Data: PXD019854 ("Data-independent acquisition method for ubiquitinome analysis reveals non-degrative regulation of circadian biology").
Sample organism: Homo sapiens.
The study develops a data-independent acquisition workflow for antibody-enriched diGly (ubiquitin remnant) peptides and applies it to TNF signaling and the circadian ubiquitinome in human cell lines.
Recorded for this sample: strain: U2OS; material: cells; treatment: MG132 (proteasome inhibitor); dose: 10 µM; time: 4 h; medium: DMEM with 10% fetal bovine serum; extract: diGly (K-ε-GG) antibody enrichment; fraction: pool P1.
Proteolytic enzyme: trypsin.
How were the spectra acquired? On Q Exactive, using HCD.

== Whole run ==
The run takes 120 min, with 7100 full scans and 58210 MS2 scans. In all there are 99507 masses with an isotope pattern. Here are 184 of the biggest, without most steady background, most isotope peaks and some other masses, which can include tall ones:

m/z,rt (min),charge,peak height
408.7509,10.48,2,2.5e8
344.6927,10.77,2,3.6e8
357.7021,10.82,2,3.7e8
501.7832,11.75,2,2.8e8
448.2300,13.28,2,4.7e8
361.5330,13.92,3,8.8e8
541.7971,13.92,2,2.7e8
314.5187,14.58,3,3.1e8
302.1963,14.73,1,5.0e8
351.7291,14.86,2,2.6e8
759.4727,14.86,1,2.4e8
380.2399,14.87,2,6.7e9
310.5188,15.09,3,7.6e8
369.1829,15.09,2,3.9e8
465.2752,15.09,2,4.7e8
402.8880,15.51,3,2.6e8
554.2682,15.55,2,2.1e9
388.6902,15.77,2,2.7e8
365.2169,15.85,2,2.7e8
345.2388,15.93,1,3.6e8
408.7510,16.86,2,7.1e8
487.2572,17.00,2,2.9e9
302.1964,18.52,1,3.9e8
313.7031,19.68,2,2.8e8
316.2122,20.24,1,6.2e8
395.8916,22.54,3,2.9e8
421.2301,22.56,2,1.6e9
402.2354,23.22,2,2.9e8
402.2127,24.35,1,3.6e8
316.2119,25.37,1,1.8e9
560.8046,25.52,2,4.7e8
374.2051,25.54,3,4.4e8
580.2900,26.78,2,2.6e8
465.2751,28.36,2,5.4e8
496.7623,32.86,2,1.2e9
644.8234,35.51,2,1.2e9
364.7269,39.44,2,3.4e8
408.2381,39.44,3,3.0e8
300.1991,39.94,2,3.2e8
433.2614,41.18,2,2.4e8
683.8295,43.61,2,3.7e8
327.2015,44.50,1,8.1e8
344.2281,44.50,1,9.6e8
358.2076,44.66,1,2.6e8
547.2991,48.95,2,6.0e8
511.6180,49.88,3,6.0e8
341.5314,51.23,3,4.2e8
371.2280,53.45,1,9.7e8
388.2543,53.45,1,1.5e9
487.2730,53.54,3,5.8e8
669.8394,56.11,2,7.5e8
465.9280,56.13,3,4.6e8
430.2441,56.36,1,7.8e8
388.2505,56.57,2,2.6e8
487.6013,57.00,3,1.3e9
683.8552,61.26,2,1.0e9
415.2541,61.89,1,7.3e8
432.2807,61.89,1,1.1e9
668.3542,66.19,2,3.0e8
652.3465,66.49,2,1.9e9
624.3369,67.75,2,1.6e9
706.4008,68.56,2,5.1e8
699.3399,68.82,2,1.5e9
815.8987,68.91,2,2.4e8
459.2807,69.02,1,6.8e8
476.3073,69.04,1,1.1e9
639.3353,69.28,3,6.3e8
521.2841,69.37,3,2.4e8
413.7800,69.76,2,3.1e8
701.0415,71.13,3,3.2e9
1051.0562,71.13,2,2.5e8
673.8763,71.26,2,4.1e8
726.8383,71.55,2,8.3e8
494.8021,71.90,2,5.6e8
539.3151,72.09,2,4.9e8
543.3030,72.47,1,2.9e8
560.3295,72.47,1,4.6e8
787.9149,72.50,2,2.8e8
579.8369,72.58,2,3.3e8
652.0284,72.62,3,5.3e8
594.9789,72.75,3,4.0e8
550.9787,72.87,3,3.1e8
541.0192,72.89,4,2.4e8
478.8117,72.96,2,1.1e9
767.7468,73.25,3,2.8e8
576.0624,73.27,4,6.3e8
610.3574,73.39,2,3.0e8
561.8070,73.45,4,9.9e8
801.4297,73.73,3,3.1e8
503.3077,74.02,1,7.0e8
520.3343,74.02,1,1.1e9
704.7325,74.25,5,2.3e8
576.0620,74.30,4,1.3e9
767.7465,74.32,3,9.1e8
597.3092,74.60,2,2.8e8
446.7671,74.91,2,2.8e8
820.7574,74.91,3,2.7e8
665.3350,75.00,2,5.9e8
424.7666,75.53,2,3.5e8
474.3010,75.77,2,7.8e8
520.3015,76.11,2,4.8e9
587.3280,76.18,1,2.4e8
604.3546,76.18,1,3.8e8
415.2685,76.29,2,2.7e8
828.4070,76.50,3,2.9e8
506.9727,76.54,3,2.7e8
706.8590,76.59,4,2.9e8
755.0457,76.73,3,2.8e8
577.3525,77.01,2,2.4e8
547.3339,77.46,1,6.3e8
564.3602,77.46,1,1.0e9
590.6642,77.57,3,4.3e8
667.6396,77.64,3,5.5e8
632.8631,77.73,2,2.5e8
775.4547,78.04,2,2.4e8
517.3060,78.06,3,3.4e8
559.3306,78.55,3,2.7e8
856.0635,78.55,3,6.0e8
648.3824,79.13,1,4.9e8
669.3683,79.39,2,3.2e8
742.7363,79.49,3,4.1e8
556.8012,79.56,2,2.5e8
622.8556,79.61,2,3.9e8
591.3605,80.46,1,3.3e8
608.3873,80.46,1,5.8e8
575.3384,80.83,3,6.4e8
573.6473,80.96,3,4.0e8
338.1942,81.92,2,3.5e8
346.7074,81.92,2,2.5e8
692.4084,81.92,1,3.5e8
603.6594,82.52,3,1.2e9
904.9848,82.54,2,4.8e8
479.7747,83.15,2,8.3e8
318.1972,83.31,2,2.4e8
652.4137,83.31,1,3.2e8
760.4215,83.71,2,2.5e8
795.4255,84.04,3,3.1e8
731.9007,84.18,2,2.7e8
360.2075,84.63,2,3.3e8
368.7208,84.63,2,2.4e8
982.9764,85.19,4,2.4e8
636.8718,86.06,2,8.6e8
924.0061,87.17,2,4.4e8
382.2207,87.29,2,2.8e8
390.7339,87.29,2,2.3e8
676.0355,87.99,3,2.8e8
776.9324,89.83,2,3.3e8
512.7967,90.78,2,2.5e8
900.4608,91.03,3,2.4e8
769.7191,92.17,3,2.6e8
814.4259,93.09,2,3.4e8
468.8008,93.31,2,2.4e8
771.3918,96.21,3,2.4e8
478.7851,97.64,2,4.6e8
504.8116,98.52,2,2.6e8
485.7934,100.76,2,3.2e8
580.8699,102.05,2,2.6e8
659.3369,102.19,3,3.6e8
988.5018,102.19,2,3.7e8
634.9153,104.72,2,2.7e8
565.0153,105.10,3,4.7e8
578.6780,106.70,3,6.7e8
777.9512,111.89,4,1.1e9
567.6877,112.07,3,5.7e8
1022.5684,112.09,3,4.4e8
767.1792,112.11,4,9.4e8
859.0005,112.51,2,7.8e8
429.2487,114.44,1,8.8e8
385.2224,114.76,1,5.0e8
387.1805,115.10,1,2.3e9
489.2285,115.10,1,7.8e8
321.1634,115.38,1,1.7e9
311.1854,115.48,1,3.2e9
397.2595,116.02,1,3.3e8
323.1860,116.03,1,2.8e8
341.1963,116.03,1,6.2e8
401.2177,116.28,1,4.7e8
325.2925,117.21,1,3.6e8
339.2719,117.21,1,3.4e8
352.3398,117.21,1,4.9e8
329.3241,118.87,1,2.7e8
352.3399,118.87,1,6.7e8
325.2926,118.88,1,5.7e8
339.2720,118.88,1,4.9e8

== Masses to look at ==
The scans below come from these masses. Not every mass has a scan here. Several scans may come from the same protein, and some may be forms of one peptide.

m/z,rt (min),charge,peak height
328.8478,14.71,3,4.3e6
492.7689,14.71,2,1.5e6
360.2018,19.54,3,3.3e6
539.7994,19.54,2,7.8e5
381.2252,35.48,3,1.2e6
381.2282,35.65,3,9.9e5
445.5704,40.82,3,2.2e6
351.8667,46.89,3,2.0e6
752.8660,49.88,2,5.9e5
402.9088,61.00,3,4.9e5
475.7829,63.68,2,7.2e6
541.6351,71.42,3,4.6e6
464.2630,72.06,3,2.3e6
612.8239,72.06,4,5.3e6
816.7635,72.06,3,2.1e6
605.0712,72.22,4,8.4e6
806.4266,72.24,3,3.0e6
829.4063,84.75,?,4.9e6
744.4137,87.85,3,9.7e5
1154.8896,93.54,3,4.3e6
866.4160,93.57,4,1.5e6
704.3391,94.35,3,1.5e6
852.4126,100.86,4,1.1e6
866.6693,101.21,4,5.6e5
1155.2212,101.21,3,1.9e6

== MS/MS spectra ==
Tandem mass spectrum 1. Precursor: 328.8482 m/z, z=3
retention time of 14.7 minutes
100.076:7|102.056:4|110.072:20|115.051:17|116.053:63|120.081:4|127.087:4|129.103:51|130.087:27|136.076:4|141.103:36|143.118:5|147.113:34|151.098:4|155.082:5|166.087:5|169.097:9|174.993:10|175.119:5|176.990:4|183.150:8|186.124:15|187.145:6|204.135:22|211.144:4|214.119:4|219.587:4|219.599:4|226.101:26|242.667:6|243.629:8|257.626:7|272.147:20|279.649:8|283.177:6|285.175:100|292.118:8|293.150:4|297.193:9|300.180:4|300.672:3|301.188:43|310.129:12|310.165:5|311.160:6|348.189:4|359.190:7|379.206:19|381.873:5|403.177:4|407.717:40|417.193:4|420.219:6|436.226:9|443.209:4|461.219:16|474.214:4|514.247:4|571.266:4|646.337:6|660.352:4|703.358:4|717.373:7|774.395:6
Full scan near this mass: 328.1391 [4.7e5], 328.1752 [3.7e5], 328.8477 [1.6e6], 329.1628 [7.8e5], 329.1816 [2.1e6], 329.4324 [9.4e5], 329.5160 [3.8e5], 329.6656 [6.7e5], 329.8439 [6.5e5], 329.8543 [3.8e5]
Rank 1: LPAK[GG]C[Carbamidomethyl]PGK 99%
Interpreted peaks: 129.103 (y1-H2O); 130.087 (y1-NH3); 147.113 (y1); 151.098 (y3 2+); 183.150 (a2); 186.124 (y2-H2O); 204.135 (y2); 211.144 (b2); 283.177 (y3-H2O); 301.188 (y3); 436.226 (y7 2+); 443.209 (y4-H2O); 461.219 (y4); 474.214 (internal AK[GG]C[Carbamidomethyl]); 571.266 (internal PAK[GG]C[Carbamidomethyl]); 703.358 (y5); 774.395 (y6)

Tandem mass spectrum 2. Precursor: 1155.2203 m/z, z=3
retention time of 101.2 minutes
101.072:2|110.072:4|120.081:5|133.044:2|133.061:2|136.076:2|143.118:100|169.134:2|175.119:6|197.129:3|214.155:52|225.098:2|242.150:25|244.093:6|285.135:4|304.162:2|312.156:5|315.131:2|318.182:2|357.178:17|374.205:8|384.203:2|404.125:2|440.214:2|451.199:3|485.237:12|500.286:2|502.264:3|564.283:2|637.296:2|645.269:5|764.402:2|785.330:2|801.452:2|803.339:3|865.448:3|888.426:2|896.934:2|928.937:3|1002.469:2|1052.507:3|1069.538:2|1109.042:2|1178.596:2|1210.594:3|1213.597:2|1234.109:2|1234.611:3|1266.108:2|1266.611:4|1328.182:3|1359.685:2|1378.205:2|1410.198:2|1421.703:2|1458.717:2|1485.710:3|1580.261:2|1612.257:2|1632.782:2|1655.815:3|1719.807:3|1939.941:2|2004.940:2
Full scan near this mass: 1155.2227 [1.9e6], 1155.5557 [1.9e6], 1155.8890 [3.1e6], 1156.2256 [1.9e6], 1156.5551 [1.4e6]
Rank 1: [Carbamidomethyl]-LADQC[Carbamidomethyl]TGLQGFLVFHSFGGGTGSGFTSLLM[Oxidation]ER 75%
Interpreted peaks: 101.072 (imm Q); 110.072 (imm H); 120.081 (imm F); 133.044 (imm C(cam)); 143.118 (a1); 175.119 (y1); 214.155 (a2); 225.098 (internal HS); 242.150 (b2); 244.093 (internal DQ); 285.135 (internal FH); 304.162 (y2); 315.131 (internal ADQ); 318.182 (internal GFL); 357.178 (b3); 384.203 (internal VFH); 404.125 (internal DQC[Carbamidomethyl]); 451.199 (y3); 485.237 (b4); 500.286 (y4-CH4SO); 564.283 (y4); 645.269 (b5); 764.402 (y6); 785.330 (b7-H2O); 801.452 (y7-CH4SO); 803.339 (b7); 865.448 (y7); 896.934 (y18-CH4SO 2+); 928.937 (y18 2+); 1002.469 (y19 2+); 1052.507 (y9-NH3); 1069.538 (y9); 1178.596 (y23-CH4SO 2+); 1210.594 (y23 2+); 1213.597 (y11); 1266.108 (y24-NH3 2+); 1266.611 (y24-NH3 2+ 13C); 1359.685 (y26 2+); 1378.205 (y27-CH4SO 2+); 1410.198 (y27 2+); 1421.703 (y15-CH4SO); 1485.710 (y15); 1632.782 (y16); 1655.815 (y17-CH4SO); 1719.807 (y17); 1939.941 (y19-CH4SO)

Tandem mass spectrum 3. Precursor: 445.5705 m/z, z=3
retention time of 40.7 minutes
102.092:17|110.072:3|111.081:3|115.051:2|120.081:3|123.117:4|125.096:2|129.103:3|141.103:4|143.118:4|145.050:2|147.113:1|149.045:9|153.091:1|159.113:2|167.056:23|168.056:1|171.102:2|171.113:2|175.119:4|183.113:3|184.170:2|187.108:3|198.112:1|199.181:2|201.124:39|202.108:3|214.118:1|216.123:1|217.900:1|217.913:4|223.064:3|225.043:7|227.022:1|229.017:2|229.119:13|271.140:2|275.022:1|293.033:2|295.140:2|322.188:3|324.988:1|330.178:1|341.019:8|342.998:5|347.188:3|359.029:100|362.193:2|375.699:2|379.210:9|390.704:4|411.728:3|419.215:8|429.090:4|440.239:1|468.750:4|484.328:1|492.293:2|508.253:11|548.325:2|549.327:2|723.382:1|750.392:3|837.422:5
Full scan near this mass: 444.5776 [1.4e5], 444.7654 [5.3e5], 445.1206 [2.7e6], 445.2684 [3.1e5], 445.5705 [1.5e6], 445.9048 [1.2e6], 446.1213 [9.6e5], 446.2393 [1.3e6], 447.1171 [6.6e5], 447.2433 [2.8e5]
Rank 1: none found

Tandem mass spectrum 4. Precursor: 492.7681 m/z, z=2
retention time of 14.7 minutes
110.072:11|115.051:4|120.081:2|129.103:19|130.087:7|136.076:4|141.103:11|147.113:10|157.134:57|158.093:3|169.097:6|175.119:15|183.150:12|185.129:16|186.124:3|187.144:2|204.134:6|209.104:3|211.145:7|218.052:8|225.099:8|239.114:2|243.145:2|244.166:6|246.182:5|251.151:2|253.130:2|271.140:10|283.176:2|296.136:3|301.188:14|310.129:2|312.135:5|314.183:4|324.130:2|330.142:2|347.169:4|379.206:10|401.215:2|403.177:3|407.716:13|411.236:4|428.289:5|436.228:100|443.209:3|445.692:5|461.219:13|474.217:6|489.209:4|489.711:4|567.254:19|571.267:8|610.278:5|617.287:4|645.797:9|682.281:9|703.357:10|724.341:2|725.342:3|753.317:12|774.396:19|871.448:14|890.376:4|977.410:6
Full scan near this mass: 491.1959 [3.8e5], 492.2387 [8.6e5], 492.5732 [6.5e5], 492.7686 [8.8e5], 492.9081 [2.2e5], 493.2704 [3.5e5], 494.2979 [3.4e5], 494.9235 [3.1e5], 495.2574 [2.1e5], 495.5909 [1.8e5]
Same neutral mass as scan 1, in a different charge state and at about the same time. Shared peaks include scan 1's b2, y1, y2, y3, y4, y5, y6 and y7 2+.
Rank 1: LPAK[GG]C[Carbamidomethyl]PGK 99%
Interpreted peaks: 129.103 (y1-H2O); 130.087 (y1-NH3); 147.113 (y1); 183.150 (a2); 186.124 (y2-H2O); 204.134 (y2); 211.145 (b2); 283.176 (y3-H2O); 301.188 (y3); 411.236 (internal PAK[GG]); 436.228 (y7 2+); 443.209 (y4-H2O); 461.219 (y4); 474.217 (internal AK[GG]C[Carbamidomethyl]); 571.267 (internal PAK[GG]C[Carbamidomethyl]); 703.357 (y5); 725.342 (internal PAK[GG]C[Carbamidomethyl]PG); 774.396 (y6); 871.448 (y7)

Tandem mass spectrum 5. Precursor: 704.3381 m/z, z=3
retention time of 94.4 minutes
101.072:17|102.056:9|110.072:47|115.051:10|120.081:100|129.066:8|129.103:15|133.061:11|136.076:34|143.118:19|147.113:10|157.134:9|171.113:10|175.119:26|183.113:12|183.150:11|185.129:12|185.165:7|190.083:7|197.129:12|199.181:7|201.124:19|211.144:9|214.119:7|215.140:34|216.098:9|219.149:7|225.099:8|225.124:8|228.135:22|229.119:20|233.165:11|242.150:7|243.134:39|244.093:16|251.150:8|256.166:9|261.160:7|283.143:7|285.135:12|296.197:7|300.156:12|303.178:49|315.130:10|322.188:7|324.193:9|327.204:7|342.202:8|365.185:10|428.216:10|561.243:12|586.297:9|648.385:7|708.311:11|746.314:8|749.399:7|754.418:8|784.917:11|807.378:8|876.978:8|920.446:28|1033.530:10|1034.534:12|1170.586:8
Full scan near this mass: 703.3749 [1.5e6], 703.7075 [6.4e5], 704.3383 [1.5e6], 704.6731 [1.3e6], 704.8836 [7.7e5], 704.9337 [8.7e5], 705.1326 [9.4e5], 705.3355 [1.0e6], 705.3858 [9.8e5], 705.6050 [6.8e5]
Rank 1: LADQC[Carbamidomethyl]TGLQGFLVFHSFGGG 98%
Interpreted peaks: 101.072 (imm Q); 110.072 (imm H); 115.051 (y2-H2O); 120.081 (imm F); 133.061 (y2); 157.134 (a2); 185.129 (b2); 190.083 (y3); 300.156 (b3); 315.130 (internal ADQ); 428.216 (b4); 561.243 (y6); 708.311 (y7); 746.314 (b7); 807.378 (y8)

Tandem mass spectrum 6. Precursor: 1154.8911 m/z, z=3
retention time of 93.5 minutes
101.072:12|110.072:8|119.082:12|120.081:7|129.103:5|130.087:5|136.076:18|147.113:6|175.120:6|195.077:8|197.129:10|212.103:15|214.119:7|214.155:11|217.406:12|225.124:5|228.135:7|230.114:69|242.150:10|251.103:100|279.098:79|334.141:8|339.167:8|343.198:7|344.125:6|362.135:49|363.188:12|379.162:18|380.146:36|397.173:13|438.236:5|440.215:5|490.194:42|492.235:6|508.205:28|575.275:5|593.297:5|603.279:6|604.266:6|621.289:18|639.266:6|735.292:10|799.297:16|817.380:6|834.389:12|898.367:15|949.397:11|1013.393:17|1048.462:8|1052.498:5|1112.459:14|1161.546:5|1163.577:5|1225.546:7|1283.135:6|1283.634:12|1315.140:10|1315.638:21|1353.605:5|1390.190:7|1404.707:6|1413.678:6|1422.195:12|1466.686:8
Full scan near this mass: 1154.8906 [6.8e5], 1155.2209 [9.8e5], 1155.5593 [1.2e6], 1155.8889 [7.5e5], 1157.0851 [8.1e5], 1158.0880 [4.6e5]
Rank 1: DYTQINVGNLELSANHNILQIVDVC[Carbamidomethyl]M[Oxidation]ESEK 99%
Interpreted peaks: 101.072 (imm Q); 110.072 (imm H); 129.103 (y1-H2O); 130.087 (y1-NH3); 136.076 (imm Y); 147.113 (y1); 212.103 (internal TQ-H2O); 214.119 (internal NV); 214.155 (internal QI-CO); 228.135 (internal IN); 230.114 (internal TQ); 242.150 (internal QI); 251.103 (a2); 279.098 (b2); 343.198 (internal TQI); 362.135 (b3-H2O); 363.188 (y3); 380.146 (b3); 490.194 (b4-H2O); 492.235 (y4); 508.205 (b4); 593.297 (a5); 603.279 (b5-H2O); 604.266 (b5-NH3); 621.289 (b5); 639.266 (y5); 799.297 (y6); 817.380 (b7-NH3); 898.367 (y7); 949.397 (y8-CH4SO); 1013.393 (y8); 1048.462 (y9-CH4SO); 1112.459 (y9); 1161.546 (y10-CH4SO); 1225.546 (y10); 1283.135 (y23-CH4SO 2+); 1283.634 (y23-CH4SO 2+ 13C); 1315.140 (y23 2+); 1315.638 (y23 2+ 13C); 1353.605 (y11); 1466.686 (y12)

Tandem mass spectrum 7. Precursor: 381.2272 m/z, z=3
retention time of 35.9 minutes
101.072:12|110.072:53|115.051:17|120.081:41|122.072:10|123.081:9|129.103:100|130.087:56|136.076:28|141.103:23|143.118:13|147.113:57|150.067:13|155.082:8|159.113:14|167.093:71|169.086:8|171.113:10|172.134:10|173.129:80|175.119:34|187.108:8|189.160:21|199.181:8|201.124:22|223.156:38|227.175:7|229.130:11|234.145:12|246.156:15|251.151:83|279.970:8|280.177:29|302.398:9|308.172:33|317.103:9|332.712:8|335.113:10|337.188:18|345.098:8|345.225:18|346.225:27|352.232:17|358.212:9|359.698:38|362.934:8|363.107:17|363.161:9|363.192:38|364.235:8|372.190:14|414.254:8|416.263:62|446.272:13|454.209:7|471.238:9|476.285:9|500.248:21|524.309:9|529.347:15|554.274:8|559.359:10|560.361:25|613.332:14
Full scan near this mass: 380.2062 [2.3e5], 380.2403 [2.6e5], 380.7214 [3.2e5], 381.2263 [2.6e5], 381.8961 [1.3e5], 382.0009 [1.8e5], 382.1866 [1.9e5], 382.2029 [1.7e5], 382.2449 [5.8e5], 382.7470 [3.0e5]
Rank 1: K[GG]EQILAVAR 90%
Interpreted peaks: 101.072 (imm Q); 175.119 (y1); 229.130 (y2-NH3); 246.156 (y2); 345.225 (y3); 372.190 (b2); 416.263 (y4); 500.248 (b3); 529.347 (y5); 613.332 (b4)

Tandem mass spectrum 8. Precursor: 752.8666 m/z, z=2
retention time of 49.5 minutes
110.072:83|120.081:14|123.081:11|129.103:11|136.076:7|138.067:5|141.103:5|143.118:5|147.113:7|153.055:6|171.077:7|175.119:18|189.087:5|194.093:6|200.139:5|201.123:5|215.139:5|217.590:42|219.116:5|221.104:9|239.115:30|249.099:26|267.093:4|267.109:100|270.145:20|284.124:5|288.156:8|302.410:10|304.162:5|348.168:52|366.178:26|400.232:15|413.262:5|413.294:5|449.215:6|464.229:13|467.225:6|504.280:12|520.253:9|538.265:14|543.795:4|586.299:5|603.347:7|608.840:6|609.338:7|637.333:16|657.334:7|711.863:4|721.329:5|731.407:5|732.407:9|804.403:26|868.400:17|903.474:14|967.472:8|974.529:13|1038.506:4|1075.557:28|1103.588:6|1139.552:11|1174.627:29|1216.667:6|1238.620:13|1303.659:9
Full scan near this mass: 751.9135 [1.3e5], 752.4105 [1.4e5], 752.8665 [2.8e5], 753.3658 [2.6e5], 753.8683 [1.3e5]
Rank 1: HEVTAVFAADAM[Oxidation]AR 99%
Interpreted peaks: 110.072 (imm H); 120.081 (imm F); 175.119 (y1); 201.123 (internal VT); 239.115 (a2); 249.099 (b2-H2O); 267.109 (b2); 348.168 (b3-H2O); 366.178 (b3); 400.232 (y4-CH4SO); 449.215 (b4-H2O); 464.229 (y4); 467.225 (b4); 520.253 (b5-H2O); 538.265 (b5); 586.299 (y6-CH4SO); 609.338 (a6); 637.333 (b6); 657.334 (y7-CH4SO); 721.329 (y7); 804.403 (y8-CH4SO); 868.400 (y8); 903.474 (y9-CH4SO); 967.472 (y9); 1038.506 (y10); 1075.557 (y11-CH4SO); 1139.552 (y11); 1174.627 (y12-CH4SO); 1238.620 (y12); 1303.659 (y13-CH4SO)

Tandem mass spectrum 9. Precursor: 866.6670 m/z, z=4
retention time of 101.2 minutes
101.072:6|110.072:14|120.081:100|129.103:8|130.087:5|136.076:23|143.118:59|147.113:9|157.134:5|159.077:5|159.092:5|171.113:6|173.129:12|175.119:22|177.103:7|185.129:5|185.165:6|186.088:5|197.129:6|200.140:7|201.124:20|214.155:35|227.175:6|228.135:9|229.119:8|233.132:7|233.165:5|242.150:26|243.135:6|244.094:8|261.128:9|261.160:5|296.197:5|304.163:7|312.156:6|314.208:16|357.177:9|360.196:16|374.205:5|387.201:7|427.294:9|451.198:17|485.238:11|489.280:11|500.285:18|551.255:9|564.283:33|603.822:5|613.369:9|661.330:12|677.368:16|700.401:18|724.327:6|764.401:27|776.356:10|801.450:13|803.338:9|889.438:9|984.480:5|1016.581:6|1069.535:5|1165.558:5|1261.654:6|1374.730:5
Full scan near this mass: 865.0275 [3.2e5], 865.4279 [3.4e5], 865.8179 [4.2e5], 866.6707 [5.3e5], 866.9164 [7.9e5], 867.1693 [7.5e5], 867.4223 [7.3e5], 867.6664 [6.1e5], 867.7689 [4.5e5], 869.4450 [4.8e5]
Rank 1: [Carbamidomethyl]-LADQC[Carbamidomethyl]TGLQGFLVFHSFGGGTGSGFTSLLM[Oxidation]ER 40%
Interpreted peaks: 101.072 (imm Q); 110.072 (imm H); 120.081 (imm F); 143.118 (a1); 159.077 (internal TG); 171.113 (b1); 173.129 (internal SL-CO); 175.119 (y1); 186.088 (internal QG); 201.124 (internal SL); 214.155 (a2); 227.175 (internal LL); 233.132 (internal LM[Oxidation]-CO); 233.165 (internal FL-CO); 242.150 (b2); 244.094 (internal DQ); 261.128 (internal LM[Oxidation]); 261.160 (internal FL); 296.197 (internal SLL-H2O); 304.163 (y2); 314.208 (internal SLL); 357.177 (b3); 387.201 (y3-CH4SO); 451.198 (y3); 485.238 (b4); 500.285 (y4-CH4SO); 564.283 (y4); 613.369 (y5-CH4SO); 677.368 (y5); 700.401 (y6-CH4SO); 764.401 (y6); 801.450 (y7-CH4SO); 803.338 (b7); 1069.535 (y9)

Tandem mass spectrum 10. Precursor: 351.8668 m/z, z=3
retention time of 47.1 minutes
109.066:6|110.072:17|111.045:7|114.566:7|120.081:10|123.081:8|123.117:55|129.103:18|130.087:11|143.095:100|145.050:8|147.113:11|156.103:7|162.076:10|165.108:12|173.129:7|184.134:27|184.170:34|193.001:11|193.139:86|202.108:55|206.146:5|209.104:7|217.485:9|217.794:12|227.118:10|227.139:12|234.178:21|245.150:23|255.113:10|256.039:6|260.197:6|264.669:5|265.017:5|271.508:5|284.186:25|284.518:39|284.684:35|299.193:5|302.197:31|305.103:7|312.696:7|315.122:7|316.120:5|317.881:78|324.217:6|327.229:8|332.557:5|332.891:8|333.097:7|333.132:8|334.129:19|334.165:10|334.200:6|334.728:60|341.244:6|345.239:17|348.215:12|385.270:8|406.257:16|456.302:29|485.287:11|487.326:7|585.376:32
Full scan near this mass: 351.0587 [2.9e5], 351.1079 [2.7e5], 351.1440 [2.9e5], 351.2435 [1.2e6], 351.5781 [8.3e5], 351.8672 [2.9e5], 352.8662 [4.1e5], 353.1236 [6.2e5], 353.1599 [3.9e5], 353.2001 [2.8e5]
Rank 1: NPFAHVQLK 55%
Interpreted peaks: 110.072 (imm H); 120.081 (imm F); 129.103 (y1-H2O); 130.087 (y1-NH3); 147.113 (y1); 260.197 (y2); 312.696 (y5 2+); 348.215 (y6 2+); 487.326 (y4)

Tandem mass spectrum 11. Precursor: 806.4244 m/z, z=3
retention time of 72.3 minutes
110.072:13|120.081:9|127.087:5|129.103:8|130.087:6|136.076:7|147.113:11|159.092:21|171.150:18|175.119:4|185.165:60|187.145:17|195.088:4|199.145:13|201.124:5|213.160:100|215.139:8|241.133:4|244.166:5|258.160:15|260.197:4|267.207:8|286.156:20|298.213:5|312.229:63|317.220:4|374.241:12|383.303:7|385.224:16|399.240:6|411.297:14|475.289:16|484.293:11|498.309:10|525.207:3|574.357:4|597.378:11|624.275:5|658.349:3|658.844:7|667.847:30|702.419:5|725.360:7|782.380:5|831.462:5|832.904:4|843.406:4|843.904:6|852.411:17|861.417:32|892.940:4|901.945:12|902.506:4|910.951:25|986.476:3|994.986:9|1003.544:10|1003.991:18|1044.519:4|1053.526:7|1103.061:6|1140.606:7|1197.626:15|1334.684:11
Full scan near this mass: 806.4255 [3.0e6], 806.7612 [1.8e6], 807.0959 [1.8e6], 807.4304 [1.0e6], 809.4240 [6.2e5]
Rank 1: IVVVWVGTNN[Deamidated]HGHTAEQVTGGIK 90%; or IVVVWVGTN[Deamidated]NHGHTAEQVTGGIK 10%
The doubt is over which residue is modified.
Interpreted peaks, assuming the first: 110.072 (imm H); 129.103 (y1-H2O); 130.087 (y1-NH3); 147.113 (y1); 159.092 (imm W); 171.150 (internal VV-CO); 185.165 (a2); 195.088 (internal HG); 199.145 (internal VV); 201.124 (internal VT); 213.160 (b2); 258.160 (internal VW-CO); 260.197 (y2); 286.156 (internal VW); 298.213 (internal VVV); 312.229 (b3); 317.220 (y3); 374.241 (y4); 383.303 (a4); 385.224 (internal VVW); 411.297 (b4); 475.289 (y5); 484.293 (internal VVVW); 574.357 (y6); 597.378 (b5); 658.844 (y13-H2O 2+); 667.847 (y13 2+); 702.419 (y7); 725.360 (y14 2+); 782.380 (y15 2+); 831.462 (y8); 832.904 (y16 2+); 852.411 (y17-H2O 2+); 861.417 (y17 2+); 901.945 (y18-H2O 2+); 910.951 (y18 2+); 994.986 (y19-H2O 2+); 1003.544 (y10); 1003.991 (y19 2+); 1044.519 (y20-H2O 2+); 1053.526 (y20 2+); 1103.061 (y21 2+); 1140.606 (y11); 1197.626 (y12); 1334.684 (y13)

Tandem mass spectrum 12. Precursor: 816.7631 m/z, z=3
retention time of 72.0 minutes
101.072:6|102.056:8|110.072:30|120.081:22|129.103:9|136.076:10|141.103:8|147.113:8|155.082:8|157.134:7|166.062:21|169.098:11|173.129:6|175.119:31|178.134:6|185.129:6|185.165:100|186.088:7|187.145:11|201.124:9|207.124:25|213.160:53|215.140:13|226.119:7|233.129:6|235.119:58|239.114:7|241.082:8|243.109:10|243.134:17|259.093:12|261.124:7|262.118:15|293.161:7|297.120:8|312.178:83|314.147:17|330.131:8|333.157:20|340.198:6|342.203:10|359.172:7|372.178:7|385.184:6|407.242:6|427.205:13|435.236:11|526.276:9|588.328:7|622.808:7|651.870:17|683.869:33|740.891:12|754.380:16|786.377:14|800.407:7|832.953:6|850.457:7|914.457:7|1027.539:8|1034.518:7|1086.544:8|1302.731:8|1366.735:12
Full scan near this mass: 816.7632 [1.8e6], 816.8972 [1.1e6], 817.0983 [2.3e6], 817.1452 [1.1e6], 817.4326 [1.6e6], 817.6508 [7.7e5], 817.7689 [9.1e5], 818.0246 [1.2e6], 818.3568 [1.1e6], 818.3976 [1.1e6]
Rank 1: VLEEANQAINPK[GG]LM[Oxidation]QLVDHR 99%
Interpreted peaks: 101.072 (imm Q); 102.056 (imm E); 110.072 (imm H); 157.134 (internal AI-CO); 175.119 (y1); 185.129 (internal AI); 185.165 (a2); 186.088 (internal AN); 213.160 (b2); 215.140 (internal LE-CO); 241.082 (internal EE-H2O); 243.109 (internal NQ); 243.134 (internal LE); 259.093 (internal EE); 312.178 (y2); 314.147 (internal ANQ); 330.131 (internal EEA); 340.198 (internal PK[GG]); 342.203 (b3); 372.178 (internal LEE); 385.184 (internal ANQA); 427.205 (y3); 526.276 (y4); 651.870 (y10-CH4SO 2+); 683.869 (y10 2+); 740.891 (y11 2+); 832.953 (y13 2+); 850.457 (y7-CH4SO); 914.457 (y7); 1027.539 (y8); 1302.731 (y10-CH4SO); 1366.735 (y10)

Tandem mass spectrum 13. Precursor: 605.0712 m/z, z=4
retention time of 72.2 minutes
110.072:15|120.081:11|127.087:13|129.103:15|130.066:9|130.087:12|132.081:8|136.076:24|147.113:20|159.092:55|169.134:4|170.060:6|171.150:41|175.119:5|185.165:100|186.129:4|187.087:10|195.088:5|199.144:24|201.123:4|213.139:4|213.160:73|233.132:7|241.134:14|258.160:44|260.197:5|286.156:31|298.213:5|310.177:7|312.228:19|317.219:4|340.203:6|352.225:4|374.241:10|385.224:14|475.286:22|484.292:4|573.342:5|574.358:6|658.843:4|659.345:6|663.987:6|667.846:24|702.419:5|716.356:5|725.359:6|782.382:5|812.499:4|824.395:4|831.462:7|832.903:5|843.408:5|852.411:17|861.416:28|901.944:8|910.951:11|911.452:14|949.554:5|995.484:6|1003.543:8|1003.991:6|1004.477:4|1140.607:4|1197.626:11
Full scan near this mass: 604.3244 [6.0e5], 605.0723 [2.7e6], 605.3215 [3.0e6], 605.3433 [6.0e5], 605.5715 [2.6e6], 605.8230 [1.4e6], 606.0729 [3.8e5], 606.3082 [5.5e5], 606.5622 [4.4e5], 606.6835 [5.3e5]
Same neutral mass as scan 11, at another charge and at about the same time. Recurring here: scan 11's y12, y13 2+, y14 2+, y15 2+, y16 2+, y17 2+, y18 2+ and y19 2+.
Rank 1: IVVVWVGTNN[Deamidated]HGHTAEQVTGGIK 85%; or IVVVWVGTN[Deamidated]NHGHTAEQVTGGIK 15%
The doubt is over which residue is modified.
Interpreted peaks, assuming the first: 110.072 (imm H); 129.103 (y1-H2O); 130.087 (y1-NH3); 147.113 (y1); 159.092 (imm W); 171.150 (internal VV-CO); 185.165 (a2); 195.088 (internal HG); 199.144 (internal VV); 201.123 (internal VT); 213.160 (b2); 258.160 (internal VW-CO); 260.197 (y2); 286.156 (internal VW); 298.213 (internal VVV); 312.228 (b3); 317.219 (y3); 374.241 (y4); 385.224 (internal VVW); 475.286 (y5); 484.292 (internal VVVW); 574.358 (y6); 658.843 (y13-H2O 2+); 659.345 (y13-H2O 2+ 13C); 667.846 (y13 2+); 702.419 (y7); 716.356 (y14-H2O 2+); 725.359 (y14 2+); 782.382 (y15 2+); 824.395 (y16-NH3 2+); 831.462 (y8); 832.903 (y16 2+); 852.411 (y17-H2O 2+); 861.416 (y17 2+); 901.944 (y18-H2O 2+); 910.951 (y18 2+); 911.452 (y18 2+ 13C); 995.484 (y19-NH3 2+); 1003.543 (y10); 1003.991 (y19 2+); 1140.607 (y11); 1197.626 (y12)

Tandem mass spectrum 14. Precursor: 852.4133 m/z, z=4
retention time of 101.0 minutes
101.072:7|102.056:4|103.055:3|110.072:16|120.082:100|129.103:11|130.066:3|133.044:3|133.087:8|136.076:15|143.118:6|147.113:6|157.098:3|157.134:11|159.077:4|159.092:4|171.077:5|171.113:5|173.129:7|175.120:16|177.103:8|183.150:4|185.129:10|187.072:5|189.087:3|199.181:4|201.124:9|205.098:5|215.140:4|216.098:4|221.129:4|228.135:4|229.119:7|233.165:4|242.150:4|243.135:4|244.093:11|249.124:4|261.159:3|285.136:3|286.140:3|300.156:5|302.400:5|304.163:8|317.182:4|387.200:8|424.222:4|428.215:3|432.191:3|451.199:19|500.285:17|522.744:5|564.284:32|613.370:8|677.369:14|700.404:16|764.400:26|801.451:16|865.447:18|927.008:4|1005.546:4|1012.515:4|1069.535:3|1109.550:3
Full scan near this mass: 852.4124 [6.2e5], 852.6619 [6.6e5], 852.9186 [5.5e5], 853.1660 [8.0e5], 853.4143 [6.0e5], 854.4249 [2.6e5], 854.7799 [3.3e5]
Against scan 5, this peptide measures about 1295.63 Da heavier. Shared peaks include that scan's b2, b3 and b4.
Rank 1: LADQC[Carbamidomethyl]TGLQGFLVFHSFGGGTGSGFTSLLM[Oxidation]ER 90%
Interpreted peaks: 101.072 (imm Q); 102.056 (imm E); 110.072 (imm H); 120.082 (imm F); 133.044 (imm C(cam)); 143.118 (internal GL-CO); 157.134 (a2); 159.077 (internal TG); 171.077 (internal TS-H2O); 171.113 (internal GL); 173.129 (internal SL-CO); 175.120 (y1); 177.103 (internal GF-CO); 185.129 (b2); 187.072 (internal AD); 189.087 (internal TS); 201.124 (internal SL); 205.098 (internal GF); 216.098 (internal GGT); 221.129 (internal FT-CO); 233.165 (internal FL-CO); 242.150 (internal LQ); 244.093 (internal DQ); 249.124 (internal FT); 261.159 (internal FL); 285.136 (internal FH); 300.156 (b3); 304.163 (y2); 387.200 (y3-CH4SO); 424.222 (y7-H2O 2+); 428.215 (b4); 432.191 (internal C[Carbamidomethyl]TGL); 451.199 (y3); 500.285 (y4-CH4SO); 564.284 (y4); 613.370 (y5-CH4SO); 677.369 (y5); 700.404 (y6-CH4SO); 764.400 (y6); 801.451 (y7-CH4SO); 865.447 (y7); 1005.546 (y9-CH4SO); 1012.515 (y8); 1069.535 (y9)

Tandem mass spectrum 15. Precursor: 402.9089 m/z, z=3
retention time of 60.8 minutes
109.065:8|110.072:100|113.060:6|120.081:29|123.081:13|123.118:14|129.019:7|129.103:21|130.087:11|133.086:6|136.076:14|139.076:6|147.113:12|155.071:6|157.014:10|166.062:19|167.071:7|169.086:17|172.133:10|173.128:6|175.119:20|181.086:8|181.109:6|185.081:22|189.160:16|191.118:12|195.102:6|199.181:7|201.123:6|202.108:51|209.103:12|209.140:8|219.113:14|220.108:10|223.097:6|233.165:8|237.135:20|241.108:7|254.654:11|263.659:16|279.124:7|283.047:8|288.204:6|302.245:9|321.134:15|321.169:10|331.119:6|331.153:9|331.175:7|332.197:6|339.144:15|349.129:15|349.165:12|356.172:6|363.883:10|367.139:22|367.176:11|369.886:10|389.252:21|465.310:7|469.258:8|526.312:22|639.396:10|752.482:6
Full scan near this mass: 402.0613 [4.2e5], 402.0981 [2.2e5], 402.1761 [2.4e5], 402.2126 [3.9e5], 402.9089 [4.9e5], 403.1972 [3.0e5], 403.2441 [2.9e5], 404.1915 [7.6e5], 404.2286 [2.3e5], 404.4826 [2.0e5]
Rank 1: VHAFLIHTLR 99%
Interpreted peaks: 110.072 (imm H); 120.081 (imm F); 175.119 (y1); 209.140 (a2); 237.135 (b2); 254.654 (y4-H2O 2+); 263.659 (y4 2+); 288.204 (y2); 332.197 (internal AFL); 356.172 (internal HAF); 369.886 (y9 3+); 389.252 (y3); 469.258 (internal HAFL); 526.312 (y4); 639.396 (y5); 752.482 (y6)

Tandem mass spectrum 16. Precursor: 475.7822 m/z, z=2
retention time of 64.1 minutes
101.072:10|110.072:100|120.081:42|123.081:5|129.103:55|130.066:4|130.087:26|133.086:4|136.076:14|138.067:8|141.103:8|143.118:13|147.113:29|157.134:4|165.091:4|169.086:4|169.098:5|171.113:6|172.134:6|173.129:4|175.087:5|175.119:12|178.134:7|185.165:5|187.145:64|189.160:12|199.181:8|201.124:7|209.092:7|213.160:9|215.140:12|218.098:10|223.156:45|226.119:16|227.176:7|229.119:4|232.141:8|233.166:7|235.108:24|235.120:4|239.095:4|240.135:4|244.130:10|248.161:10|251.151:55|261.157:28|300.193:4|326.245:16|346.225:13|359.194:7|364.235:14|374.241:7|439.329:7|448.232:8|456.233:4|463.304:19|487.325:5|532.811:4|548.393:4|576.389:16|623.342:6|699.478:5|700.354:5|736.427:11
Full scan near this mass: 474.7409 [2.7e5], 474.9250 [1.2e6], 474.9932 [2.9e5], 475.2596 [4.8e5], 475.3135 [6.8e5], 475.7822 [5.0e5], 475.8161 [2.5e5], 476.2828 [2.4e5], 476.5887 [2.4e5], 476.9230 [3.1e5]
Rank 1: TIIFVETK 45%
Interpreted peaks: 120.081 (imm F); 129.103 (y1-H2O); 130.087 (y1-NH3); 147.113 (y1); 187.145 (a2); 215.140 (b2); 248.161 (y2); 359.194 (y3-H2O); 623.342 (y5); 736.427 (y6)
Probably co-isolated: HLIVLINK/2 at m/z 475.31, with 251.151 (b2); 261.157 (y2); 364.235 (b3); 374.241 (y3); 463.304 (b4); 487.325 (y4); 576.389 (b5); 699.478 (y6)

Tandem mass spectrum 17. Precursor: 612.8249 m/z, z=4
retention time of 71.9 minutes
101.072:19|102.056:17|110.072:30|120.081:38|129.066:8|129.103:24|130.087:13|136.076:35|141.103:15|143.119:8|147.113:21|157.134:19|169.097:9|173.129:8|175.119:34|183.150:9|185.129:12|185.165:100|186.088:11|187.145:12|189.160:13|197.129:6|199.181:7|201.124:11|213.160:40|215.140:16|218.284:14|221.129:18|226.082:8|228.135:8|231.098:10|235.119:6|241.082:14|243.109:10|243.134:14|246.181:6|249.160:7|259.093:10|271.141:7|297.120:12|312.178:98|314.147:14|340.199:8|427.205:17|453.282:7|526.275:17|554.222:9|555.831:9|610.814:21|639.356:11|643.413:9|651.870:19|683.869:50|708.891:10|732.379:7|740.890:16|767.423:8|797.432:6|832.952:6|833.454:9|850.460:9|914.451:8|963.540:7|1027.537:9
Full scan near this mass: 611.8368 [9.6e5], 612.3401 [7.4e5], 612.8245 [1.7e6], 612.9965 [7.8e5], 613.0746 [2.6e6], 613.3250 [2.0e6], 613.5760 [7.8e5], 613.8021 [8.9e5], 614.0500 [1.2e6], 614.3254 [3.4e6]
The same neutral mass as scan 12, in a different charge state and at about the same time. Shared peaks include that scan's y2, y3, y4, y7, y8, y10 2+, y11 2+ and y13 2+.
Rank 1: VLEEANQAINPK[GG]LM[Oxidation]QLVDHR 99%
Interpreted peaks: 101.072 (imm Q); 102.056 (imm E); 110.072 (imm H); 157.134 (internal AI-CO); 175.119 (y1); 185.129 (internal AI); 185.165 (a2); 186.088 (internal AN); 213.160 (b2); 215.140 (internal LE-CO); 228.135 (internal IN); 231.098 (internal EE-CO); 241.082 (internal EE-H2O); 243.109 (internal NQ); 243.134 (internal LE); 259.093 (internal EE); 312.178 (y2); 314.147 (internal ANQ); 340.199 (internal PK[GG]); 427.205 (y3); 453.282 (internal PK[GG]L); 526.275 (y4); 639.356 (y5); 651.870 (y10-CH4SO 2+); 683.869 (y10 2+); 708.891 (y11-CH4SO 2+); 732.379 (y11-NH3 2+); 740.890 (y11 2+); 767.423 (y6); 797.432 (y12 2+); 832.952 (y13 2+); 833.454 (y13 2+ 13C); 850.460 (y7-CH4SO); 914.451 (y7); 963.540 (y8-CH4SO); 1027.537 (y8)

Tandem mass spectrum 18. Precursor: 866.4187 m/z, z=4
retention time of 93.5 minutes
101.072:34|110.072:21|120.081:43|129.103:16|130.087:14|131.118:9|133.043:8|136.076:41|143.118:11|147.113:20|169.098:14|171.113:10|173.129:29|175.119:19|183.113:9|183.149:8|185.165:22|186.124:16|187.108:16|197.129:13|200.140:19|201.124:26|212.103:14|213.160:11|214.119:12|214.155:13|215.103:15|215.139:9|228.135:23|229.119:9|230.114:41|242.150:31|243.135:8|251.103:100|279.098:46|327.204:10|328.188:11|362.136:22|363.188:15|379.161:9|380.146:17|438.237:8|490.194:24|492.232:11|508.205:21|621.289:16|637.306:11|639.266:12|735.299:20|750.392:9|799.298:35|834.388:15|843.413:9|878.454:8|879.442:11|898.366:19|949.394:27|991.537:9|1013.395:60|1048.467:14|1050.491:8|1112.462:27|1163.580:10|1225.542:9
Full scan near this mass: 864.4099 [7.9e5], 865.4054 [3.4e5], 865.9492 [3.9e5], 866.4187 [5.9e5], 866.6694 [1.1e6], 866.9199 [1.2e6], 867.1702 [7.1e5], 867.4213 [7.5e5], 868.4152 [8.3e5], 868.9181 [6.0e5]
Same neutral mass as scan 6, at another charge and at about the same time. Recurring here: that scan's y3, y4, y5, y6, y7, y8, y9 and y10.
Rank 1: DYTQINVGNLELSANHNILQIVDVC[Carbamidomethyl]M[Oxidation]ESEK 90%
Interpreted peaks: 101.072 (imm Q); 110.072 (imm H); 129.103 (y1-H2O); 130.087 (y1-NH3); 133.043 (imm C(cam)); 136.076 (imm Y); 147.113 (y1); 173.129 (internal LS-CO); 183.113 (internal LS-H2O); 185.165 (internal IV-CO); 186.124 (internal NV-CO); 187.108 (internal VD-CO); 200.140 (internal IN-CO); 201.124 (internal LS); 212.103 (internal TQ-H2O); 213.160 (internal IV); 214.119 (internal NV); 214.155 (internal QI-CO); 215.103 (internal VD); 215.139 (internal LE-CO); 228.135 (internal IN); 230.114 (internal TQ); 242.150 (internal QI); 243.135 (internal LE); 251.103 (a2); 279.098 (b2); 327.204 (internal INV); 328.188 (internal IVD); 362.136 (b3-H2O); 363.188 (y3); 380.146 (b3); 490.194 (b4-H2O); 492.232 (y4); 508.205 (b4); 621.289 (b5); 639.266 (y5); 735.299 (y6-CH4SO); 799.298 (y6); 898.366 (y7); 949.394 (y8-CH4SO); 1013.395 (y8); 1048.467 (y9-CH4SO); 1112.462 (y9); 1225.542 (y10)

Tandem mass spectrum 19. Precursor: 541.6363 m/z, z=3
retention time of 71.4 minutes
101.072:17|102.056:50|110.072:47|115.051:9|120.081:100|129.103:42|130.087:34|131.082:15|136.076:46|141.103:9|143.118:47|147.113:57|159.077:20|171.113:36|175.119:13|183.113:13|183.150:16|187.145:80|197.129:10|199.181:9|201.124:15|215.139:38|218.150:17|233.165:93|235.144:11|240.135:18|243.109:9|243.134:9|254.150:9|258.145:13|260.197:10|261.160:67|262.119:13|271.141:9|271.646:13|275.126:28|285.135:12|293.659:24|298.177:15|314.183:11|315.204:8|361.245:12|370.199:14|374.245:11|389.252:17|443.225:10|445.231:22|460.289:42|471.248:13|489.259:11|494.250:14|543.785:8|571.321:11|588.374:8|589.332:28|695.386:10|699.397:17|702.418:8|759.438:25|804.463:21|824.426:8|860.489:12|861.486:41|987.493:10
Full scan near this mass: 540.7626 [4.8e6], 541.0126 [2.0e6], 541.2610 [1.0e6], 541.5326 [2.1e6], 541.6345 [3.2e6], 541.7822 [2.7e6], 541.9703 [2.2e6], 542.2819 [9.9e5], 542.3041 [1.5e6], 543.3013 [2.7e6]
Rank 1: IFIFNQTGIEAK[GG]K 99%
Interpreted peaks: 101.072 (imm Q); 102.056 (imm E); 120.081 (imm F); 129.103 (y1-H2O); 130.087 (y1-NH3); 147.113 (y1); 233.165 (a2); 261.160 (b2); 374.245 (b3); 389.252 (y2); 443.225 (internal EAK[GG]); 460.289 (y3); 571.321 (y4-H2O); 589.332 (y4); 702.418 (y5); 759.438 (y6); 860.489 (y7)

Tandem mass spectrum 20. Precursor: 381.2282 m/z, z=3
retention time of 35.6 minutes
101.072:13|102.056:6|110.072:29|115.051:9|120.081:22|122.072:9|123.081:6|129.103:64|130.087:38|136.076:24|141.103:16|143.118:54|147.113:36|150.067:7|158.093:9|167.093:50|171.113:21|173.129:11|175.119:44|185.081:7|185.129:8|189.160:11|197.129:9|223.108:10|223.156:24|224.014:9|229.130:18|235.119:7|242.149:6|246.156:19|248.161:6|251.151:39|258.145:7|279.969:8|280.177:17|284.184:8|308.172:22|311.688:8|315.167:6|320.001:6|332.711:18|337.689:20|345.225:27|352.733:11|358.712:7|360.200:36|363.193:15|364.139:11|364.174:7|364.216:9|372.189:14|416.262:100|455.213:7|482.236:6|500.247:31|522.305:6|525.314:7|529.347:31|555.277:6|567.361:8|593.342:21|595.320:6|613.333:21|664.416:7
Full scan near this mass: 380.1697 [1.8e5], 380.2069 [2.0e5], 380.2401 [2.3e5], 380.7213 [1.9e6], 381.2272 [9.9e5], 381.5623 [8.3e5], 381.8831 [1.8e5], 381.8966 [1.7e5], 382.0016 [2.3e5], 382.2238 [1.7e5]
The same precursor as scan 7 and at about the same time. Recurring here: that scan's b2, b3, b4, y1, y2, y3, y4 and y5.
Rank 1: K[GG]EQILAVAR 99%
Interpreted peaks: 101.072 (imm Q); 102.056 (imm E); 158.093 (y1-NH3); 175.119 (y1); 229.130 (y2-NH3); 242.149 (internal AVA); 246.156 (y2); 345.225 (y3); 372.189 (b2); 416.262 (y4); 482.236 (b3-H2O); 500.247 (b3); 529.347 (y5); 595.320 (b4-H2O); 613.333 (b4)

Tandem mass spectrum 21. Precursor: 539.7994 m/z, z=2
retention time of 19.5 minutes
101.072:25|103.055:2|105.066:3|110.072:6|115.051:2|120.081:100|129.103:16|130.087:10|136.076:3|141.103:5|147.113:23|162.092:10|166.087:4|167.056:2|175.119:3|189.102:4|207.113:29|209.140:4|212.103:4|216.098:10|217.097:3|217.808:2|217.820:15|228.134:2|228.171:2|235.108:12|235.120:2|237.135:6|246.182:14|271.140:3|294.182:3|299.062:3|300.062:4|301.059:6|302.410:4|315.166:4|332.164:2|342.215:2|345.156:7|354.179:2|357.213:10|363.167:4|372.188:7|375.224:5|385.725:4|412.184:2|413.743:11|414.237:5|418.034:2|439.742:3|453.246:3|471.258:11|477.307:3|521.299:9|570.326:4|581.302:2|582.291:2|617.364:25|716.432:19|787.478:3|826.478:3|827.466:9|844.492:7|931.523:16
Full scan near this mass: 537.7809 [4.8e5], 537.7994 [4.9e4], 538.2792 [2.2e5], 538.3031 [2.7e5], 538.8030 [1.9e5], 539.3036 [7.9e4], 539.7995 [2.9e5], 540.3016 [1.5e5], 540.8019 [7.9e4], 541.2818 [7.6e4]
Rank 1: FSQVK[GG]EVK 99%
Interpreted peaks: 101.072 (imm Q); 120.081 (imm F); 129.103 (y1-H2O); 130.087 (y1-NH3); 147.113 (y1); 207.113 (a2); 216.098 (internal SQ); 217.097 (b2-H2O); 228.134 (internal QV); 228.171 (y2-H2O); 235.108 (b2); 246.182 (y2); 315.166 (internal SQV); 342.215 (internal VK[GG]); 345.156 (b3-H2O); 354.179 (internal K[GG]E-H2O); 357.213 (y3-H2O); 363.167 (b3); 372.188 (internal K[GG]E); 375.224 (y3); 413.743 (y6-H2O 2+); 414.237 (y6-NH3 2+); 453.246 (internal VK[GG]E-H2O); 471.258 (internal VK[GG]E); 570.326 (internal VK[GG]EV); 617.364 (y4); 716.432 (y5); 826.478 (y6-H2O); 827.466 (y6-NH3); 844.492 (y6); 931.523 (y7)

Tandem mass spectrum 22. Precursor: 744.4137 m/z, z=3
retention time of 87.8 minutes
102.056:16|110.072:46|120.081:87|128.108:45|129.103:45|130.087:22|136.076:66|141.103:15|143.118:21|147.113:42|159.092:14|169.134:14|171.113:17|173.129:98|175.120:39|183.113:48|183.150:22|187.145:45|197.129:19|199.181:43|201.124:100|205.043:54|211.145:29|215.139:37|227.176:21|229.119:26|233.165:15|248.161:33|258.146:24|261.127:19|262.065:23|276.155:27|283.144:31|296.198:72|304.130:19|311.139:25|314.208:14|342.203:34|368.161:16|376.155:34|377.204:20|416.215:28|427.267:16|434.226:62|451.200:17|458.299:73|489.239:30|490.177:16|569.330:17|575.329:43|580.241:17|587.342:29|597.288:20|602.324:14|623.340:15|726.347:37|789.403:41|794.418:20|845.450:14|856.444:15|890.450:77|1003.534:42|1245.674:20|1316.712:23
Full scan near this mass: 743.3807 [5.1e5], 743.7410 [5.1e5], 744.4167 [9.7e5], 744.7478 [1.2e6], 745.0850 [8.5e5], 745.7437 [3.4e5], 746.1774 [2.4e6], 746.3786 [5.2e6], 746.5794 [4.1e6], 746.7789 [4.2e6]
Rank 1: VTLLDLM[Oxidation]IAK[GG]ITSDEPLTK 99%
Interpreted peaks: 102.056 (imm E); 129.103 (y1-H2O); 130.087 (y1-NH3); 147.113 (y1); 173.129 (a2); 183.113 (b2-H2O); 201.124 (b2); 248.161 (y2); 296.198 (b3-H2O); 314.208 (b3); 342.203 (internal LLD); 376.155 (internal DLM[Oxidation]); 427.267 (internal IAK[GG]); 458.299 (y4); 489.239 (internal LDLM[Oxidation]); 569.330 (y5-H2O); 587.342 (y5); 623.340 (y10 2+); 789.403 (y7); 890.450 (y8); 1003.534 (y9); 1245.674 (y10); 1316.712 (y11)

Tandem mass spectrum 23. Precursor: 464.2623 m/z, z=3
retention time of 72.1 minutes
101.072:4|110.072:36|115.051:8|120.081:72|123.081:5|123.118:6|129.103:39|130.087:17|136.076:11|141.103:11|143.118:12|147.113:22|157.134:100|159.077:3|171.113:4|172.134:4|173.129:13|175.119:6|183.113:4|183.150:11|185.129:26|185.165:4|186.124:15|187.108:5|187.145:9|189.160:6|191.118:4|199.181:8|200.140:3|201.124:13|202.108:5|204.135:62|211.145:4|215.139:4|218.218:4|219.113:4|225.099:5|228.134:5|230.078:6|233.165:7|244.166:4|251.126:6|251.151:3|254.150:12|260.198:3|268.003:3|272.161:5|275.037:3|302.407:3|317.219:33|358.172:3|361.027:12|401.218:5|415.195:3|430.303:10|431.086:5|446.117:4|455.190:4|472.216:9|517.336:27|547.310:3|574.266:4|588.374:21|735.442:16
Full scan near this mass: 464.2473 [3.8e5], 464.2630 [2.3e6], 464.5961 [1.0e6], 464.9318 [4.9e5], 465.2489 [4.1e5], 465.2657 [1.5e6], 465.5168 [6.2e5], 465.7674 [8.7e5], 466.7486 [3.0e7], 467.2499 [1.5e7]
Rank 1: ALNDK[GG]FASLIGK 99%
Interpreted peaks: 120.081 (imm F); 129.103 (y1-H2O); 130.087 (y1-NH3); 143.118 (internal IG-CO); 147.113 (y1); 157.134 (a2); 159.077 (internal AS); 171.113 (internal IG); 173.129 (internal SL-CO); 183.113 (internal SL-H2O); 185.129 (b2); 186.124 (y2-H2O); 187.108 (y2-NH3); 191.118 (internal FA-CO); 200.140 (internal LN-CO); 201.124 (internal SL); 204.135 (y2); 219.113 (internal FA); 228.134 (internal LN); 230.078 (internal ND); 254.150 (internal ASL-H2O); 272.161 (internal ASL); 317.219 (y3); 358.172 (internal DK[GG]); 430.303 (y4); 472.216 (internal NDK[GG]); 517.336 (y5); 588.374 (y6); 735.442 (y7)

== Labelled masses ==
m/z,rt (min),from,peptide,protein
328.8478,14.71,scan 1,LPAK[GG]C[Carbamidomethyl]PGK,FKBP8
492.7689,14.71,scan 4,LPAK[GG]C[Carbamidomethyl]PGK,FKBP8
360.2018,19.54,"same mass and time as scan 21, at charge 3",FSQVK[GG]EVK,GSR
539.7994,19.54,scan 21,FSQVK[GG]EVK,GSR
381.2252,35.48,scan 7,K[GG]EQILAVAR,AP5S1
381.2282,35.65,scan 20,K[GG]EQILAVAR,AP5S1
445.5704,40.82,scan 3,unknown,-
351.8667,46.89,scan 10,NPFAHVQLK (uncertain),"BAIAP2, if the peptide is right"
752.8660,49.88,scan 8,HEVTAVFAADAM[Oxidation]AR,ILVBL
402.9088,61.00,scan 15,VHAFLIHTLR,AP5S1
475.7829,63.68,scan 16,TIIFVETK (only a guess),"DDX17, if the peptide is right"
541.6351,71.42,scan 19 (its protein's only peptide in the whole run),IFIFNQTGIEAK[GG]K,TXNDC15 (rests on one peptide)
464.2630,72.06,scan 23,ALNDK[GG]FASLIGK,"KRT80 (or a close relative), a contaminant"
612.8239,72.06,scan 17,VLEEANQAINPK[GG]LM[Oxidation]QLVDHR,DDX17
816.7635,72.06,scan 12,VLEEANQAINPK[GG]LM[Oxidation]QLVDHR,DDX17
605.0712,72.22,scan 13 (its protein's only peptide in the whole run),IVVVWVGTNN[Deamidated]HGHTAEQVTGGIK (site uncertain),PAFAH1B3 (rests on one peptide)
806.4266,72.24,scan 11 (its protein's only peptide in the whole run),IVVVWVGTNN[Deamidated]HGHTAEQVTGGIK (site uncertain),PAFAH1B3 (rests on one peptide)
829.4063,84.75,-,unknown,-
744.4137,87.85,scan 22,VTLLDLM[Oxidation]IAK[GG]ITSDEPLTK,ATXN10
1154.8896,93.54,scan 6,DYTQINVGNLELSANHNILQIVDVC[Carbamidomethyl]M[Oxidation]ESEK,DDX17
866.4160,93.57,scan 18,DYTQINVGNLELSANHNILQIVDVC[Carbamidomethyl]M[Oxidation]ESEK,DDX17
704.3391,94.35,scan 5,LADQC[Carbamidomethyl]TGLQGFLVFHSFGGG,TUBA1A (or a close relative)
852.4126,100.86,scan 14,LADQC[Carbamidomethyl]TGLQGFLVFHSFGGGTGSGFTSLLM[Oxidation]ER,TUBA1A (or a close relative)
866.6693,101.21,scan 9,[Carbamidomethyl]-LADQC[Carbamidomethyl]TGLQGFLVFHSFGGGTGSGFTSLLM[Oxidation]ER (only a guess),"TUBA1A (or a close relative), if the peptide is right"
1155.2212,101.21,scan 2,[Carbamidomethyl]-LADQC[Carbamidomethyl]TGLQGFLVFHSFGGGTGSGFTSLLM[Oxidation]ER (uncertain),"TUBA1A (or a close relative), if the peptide is right"

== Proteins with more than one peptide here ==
- Scans 5 and 14: 2 peptides of Tubulin alpha-1A chain (TUBA1A, Q71U36). These scans cover residues 125-156 of its 451 residues. Each could also come from a close relative. Scans 2 and 9 may belong here too.
- Scans 6, 12, 17 and 18: 2 peptides of Probable ATP-dependent RNA helicase DDX17 (DDX17, Q92841). These scans cover residues 373-402 and 536-555 of its 729 residues. Scan 16 may belong here too.
- Scans 7, 15 and 20: 2 peptides of AP-5 complex subunit sigma-1 (AP5S1, Q9NUS5). These scans cover residues 2-11 and 51-59 of its 200 residues.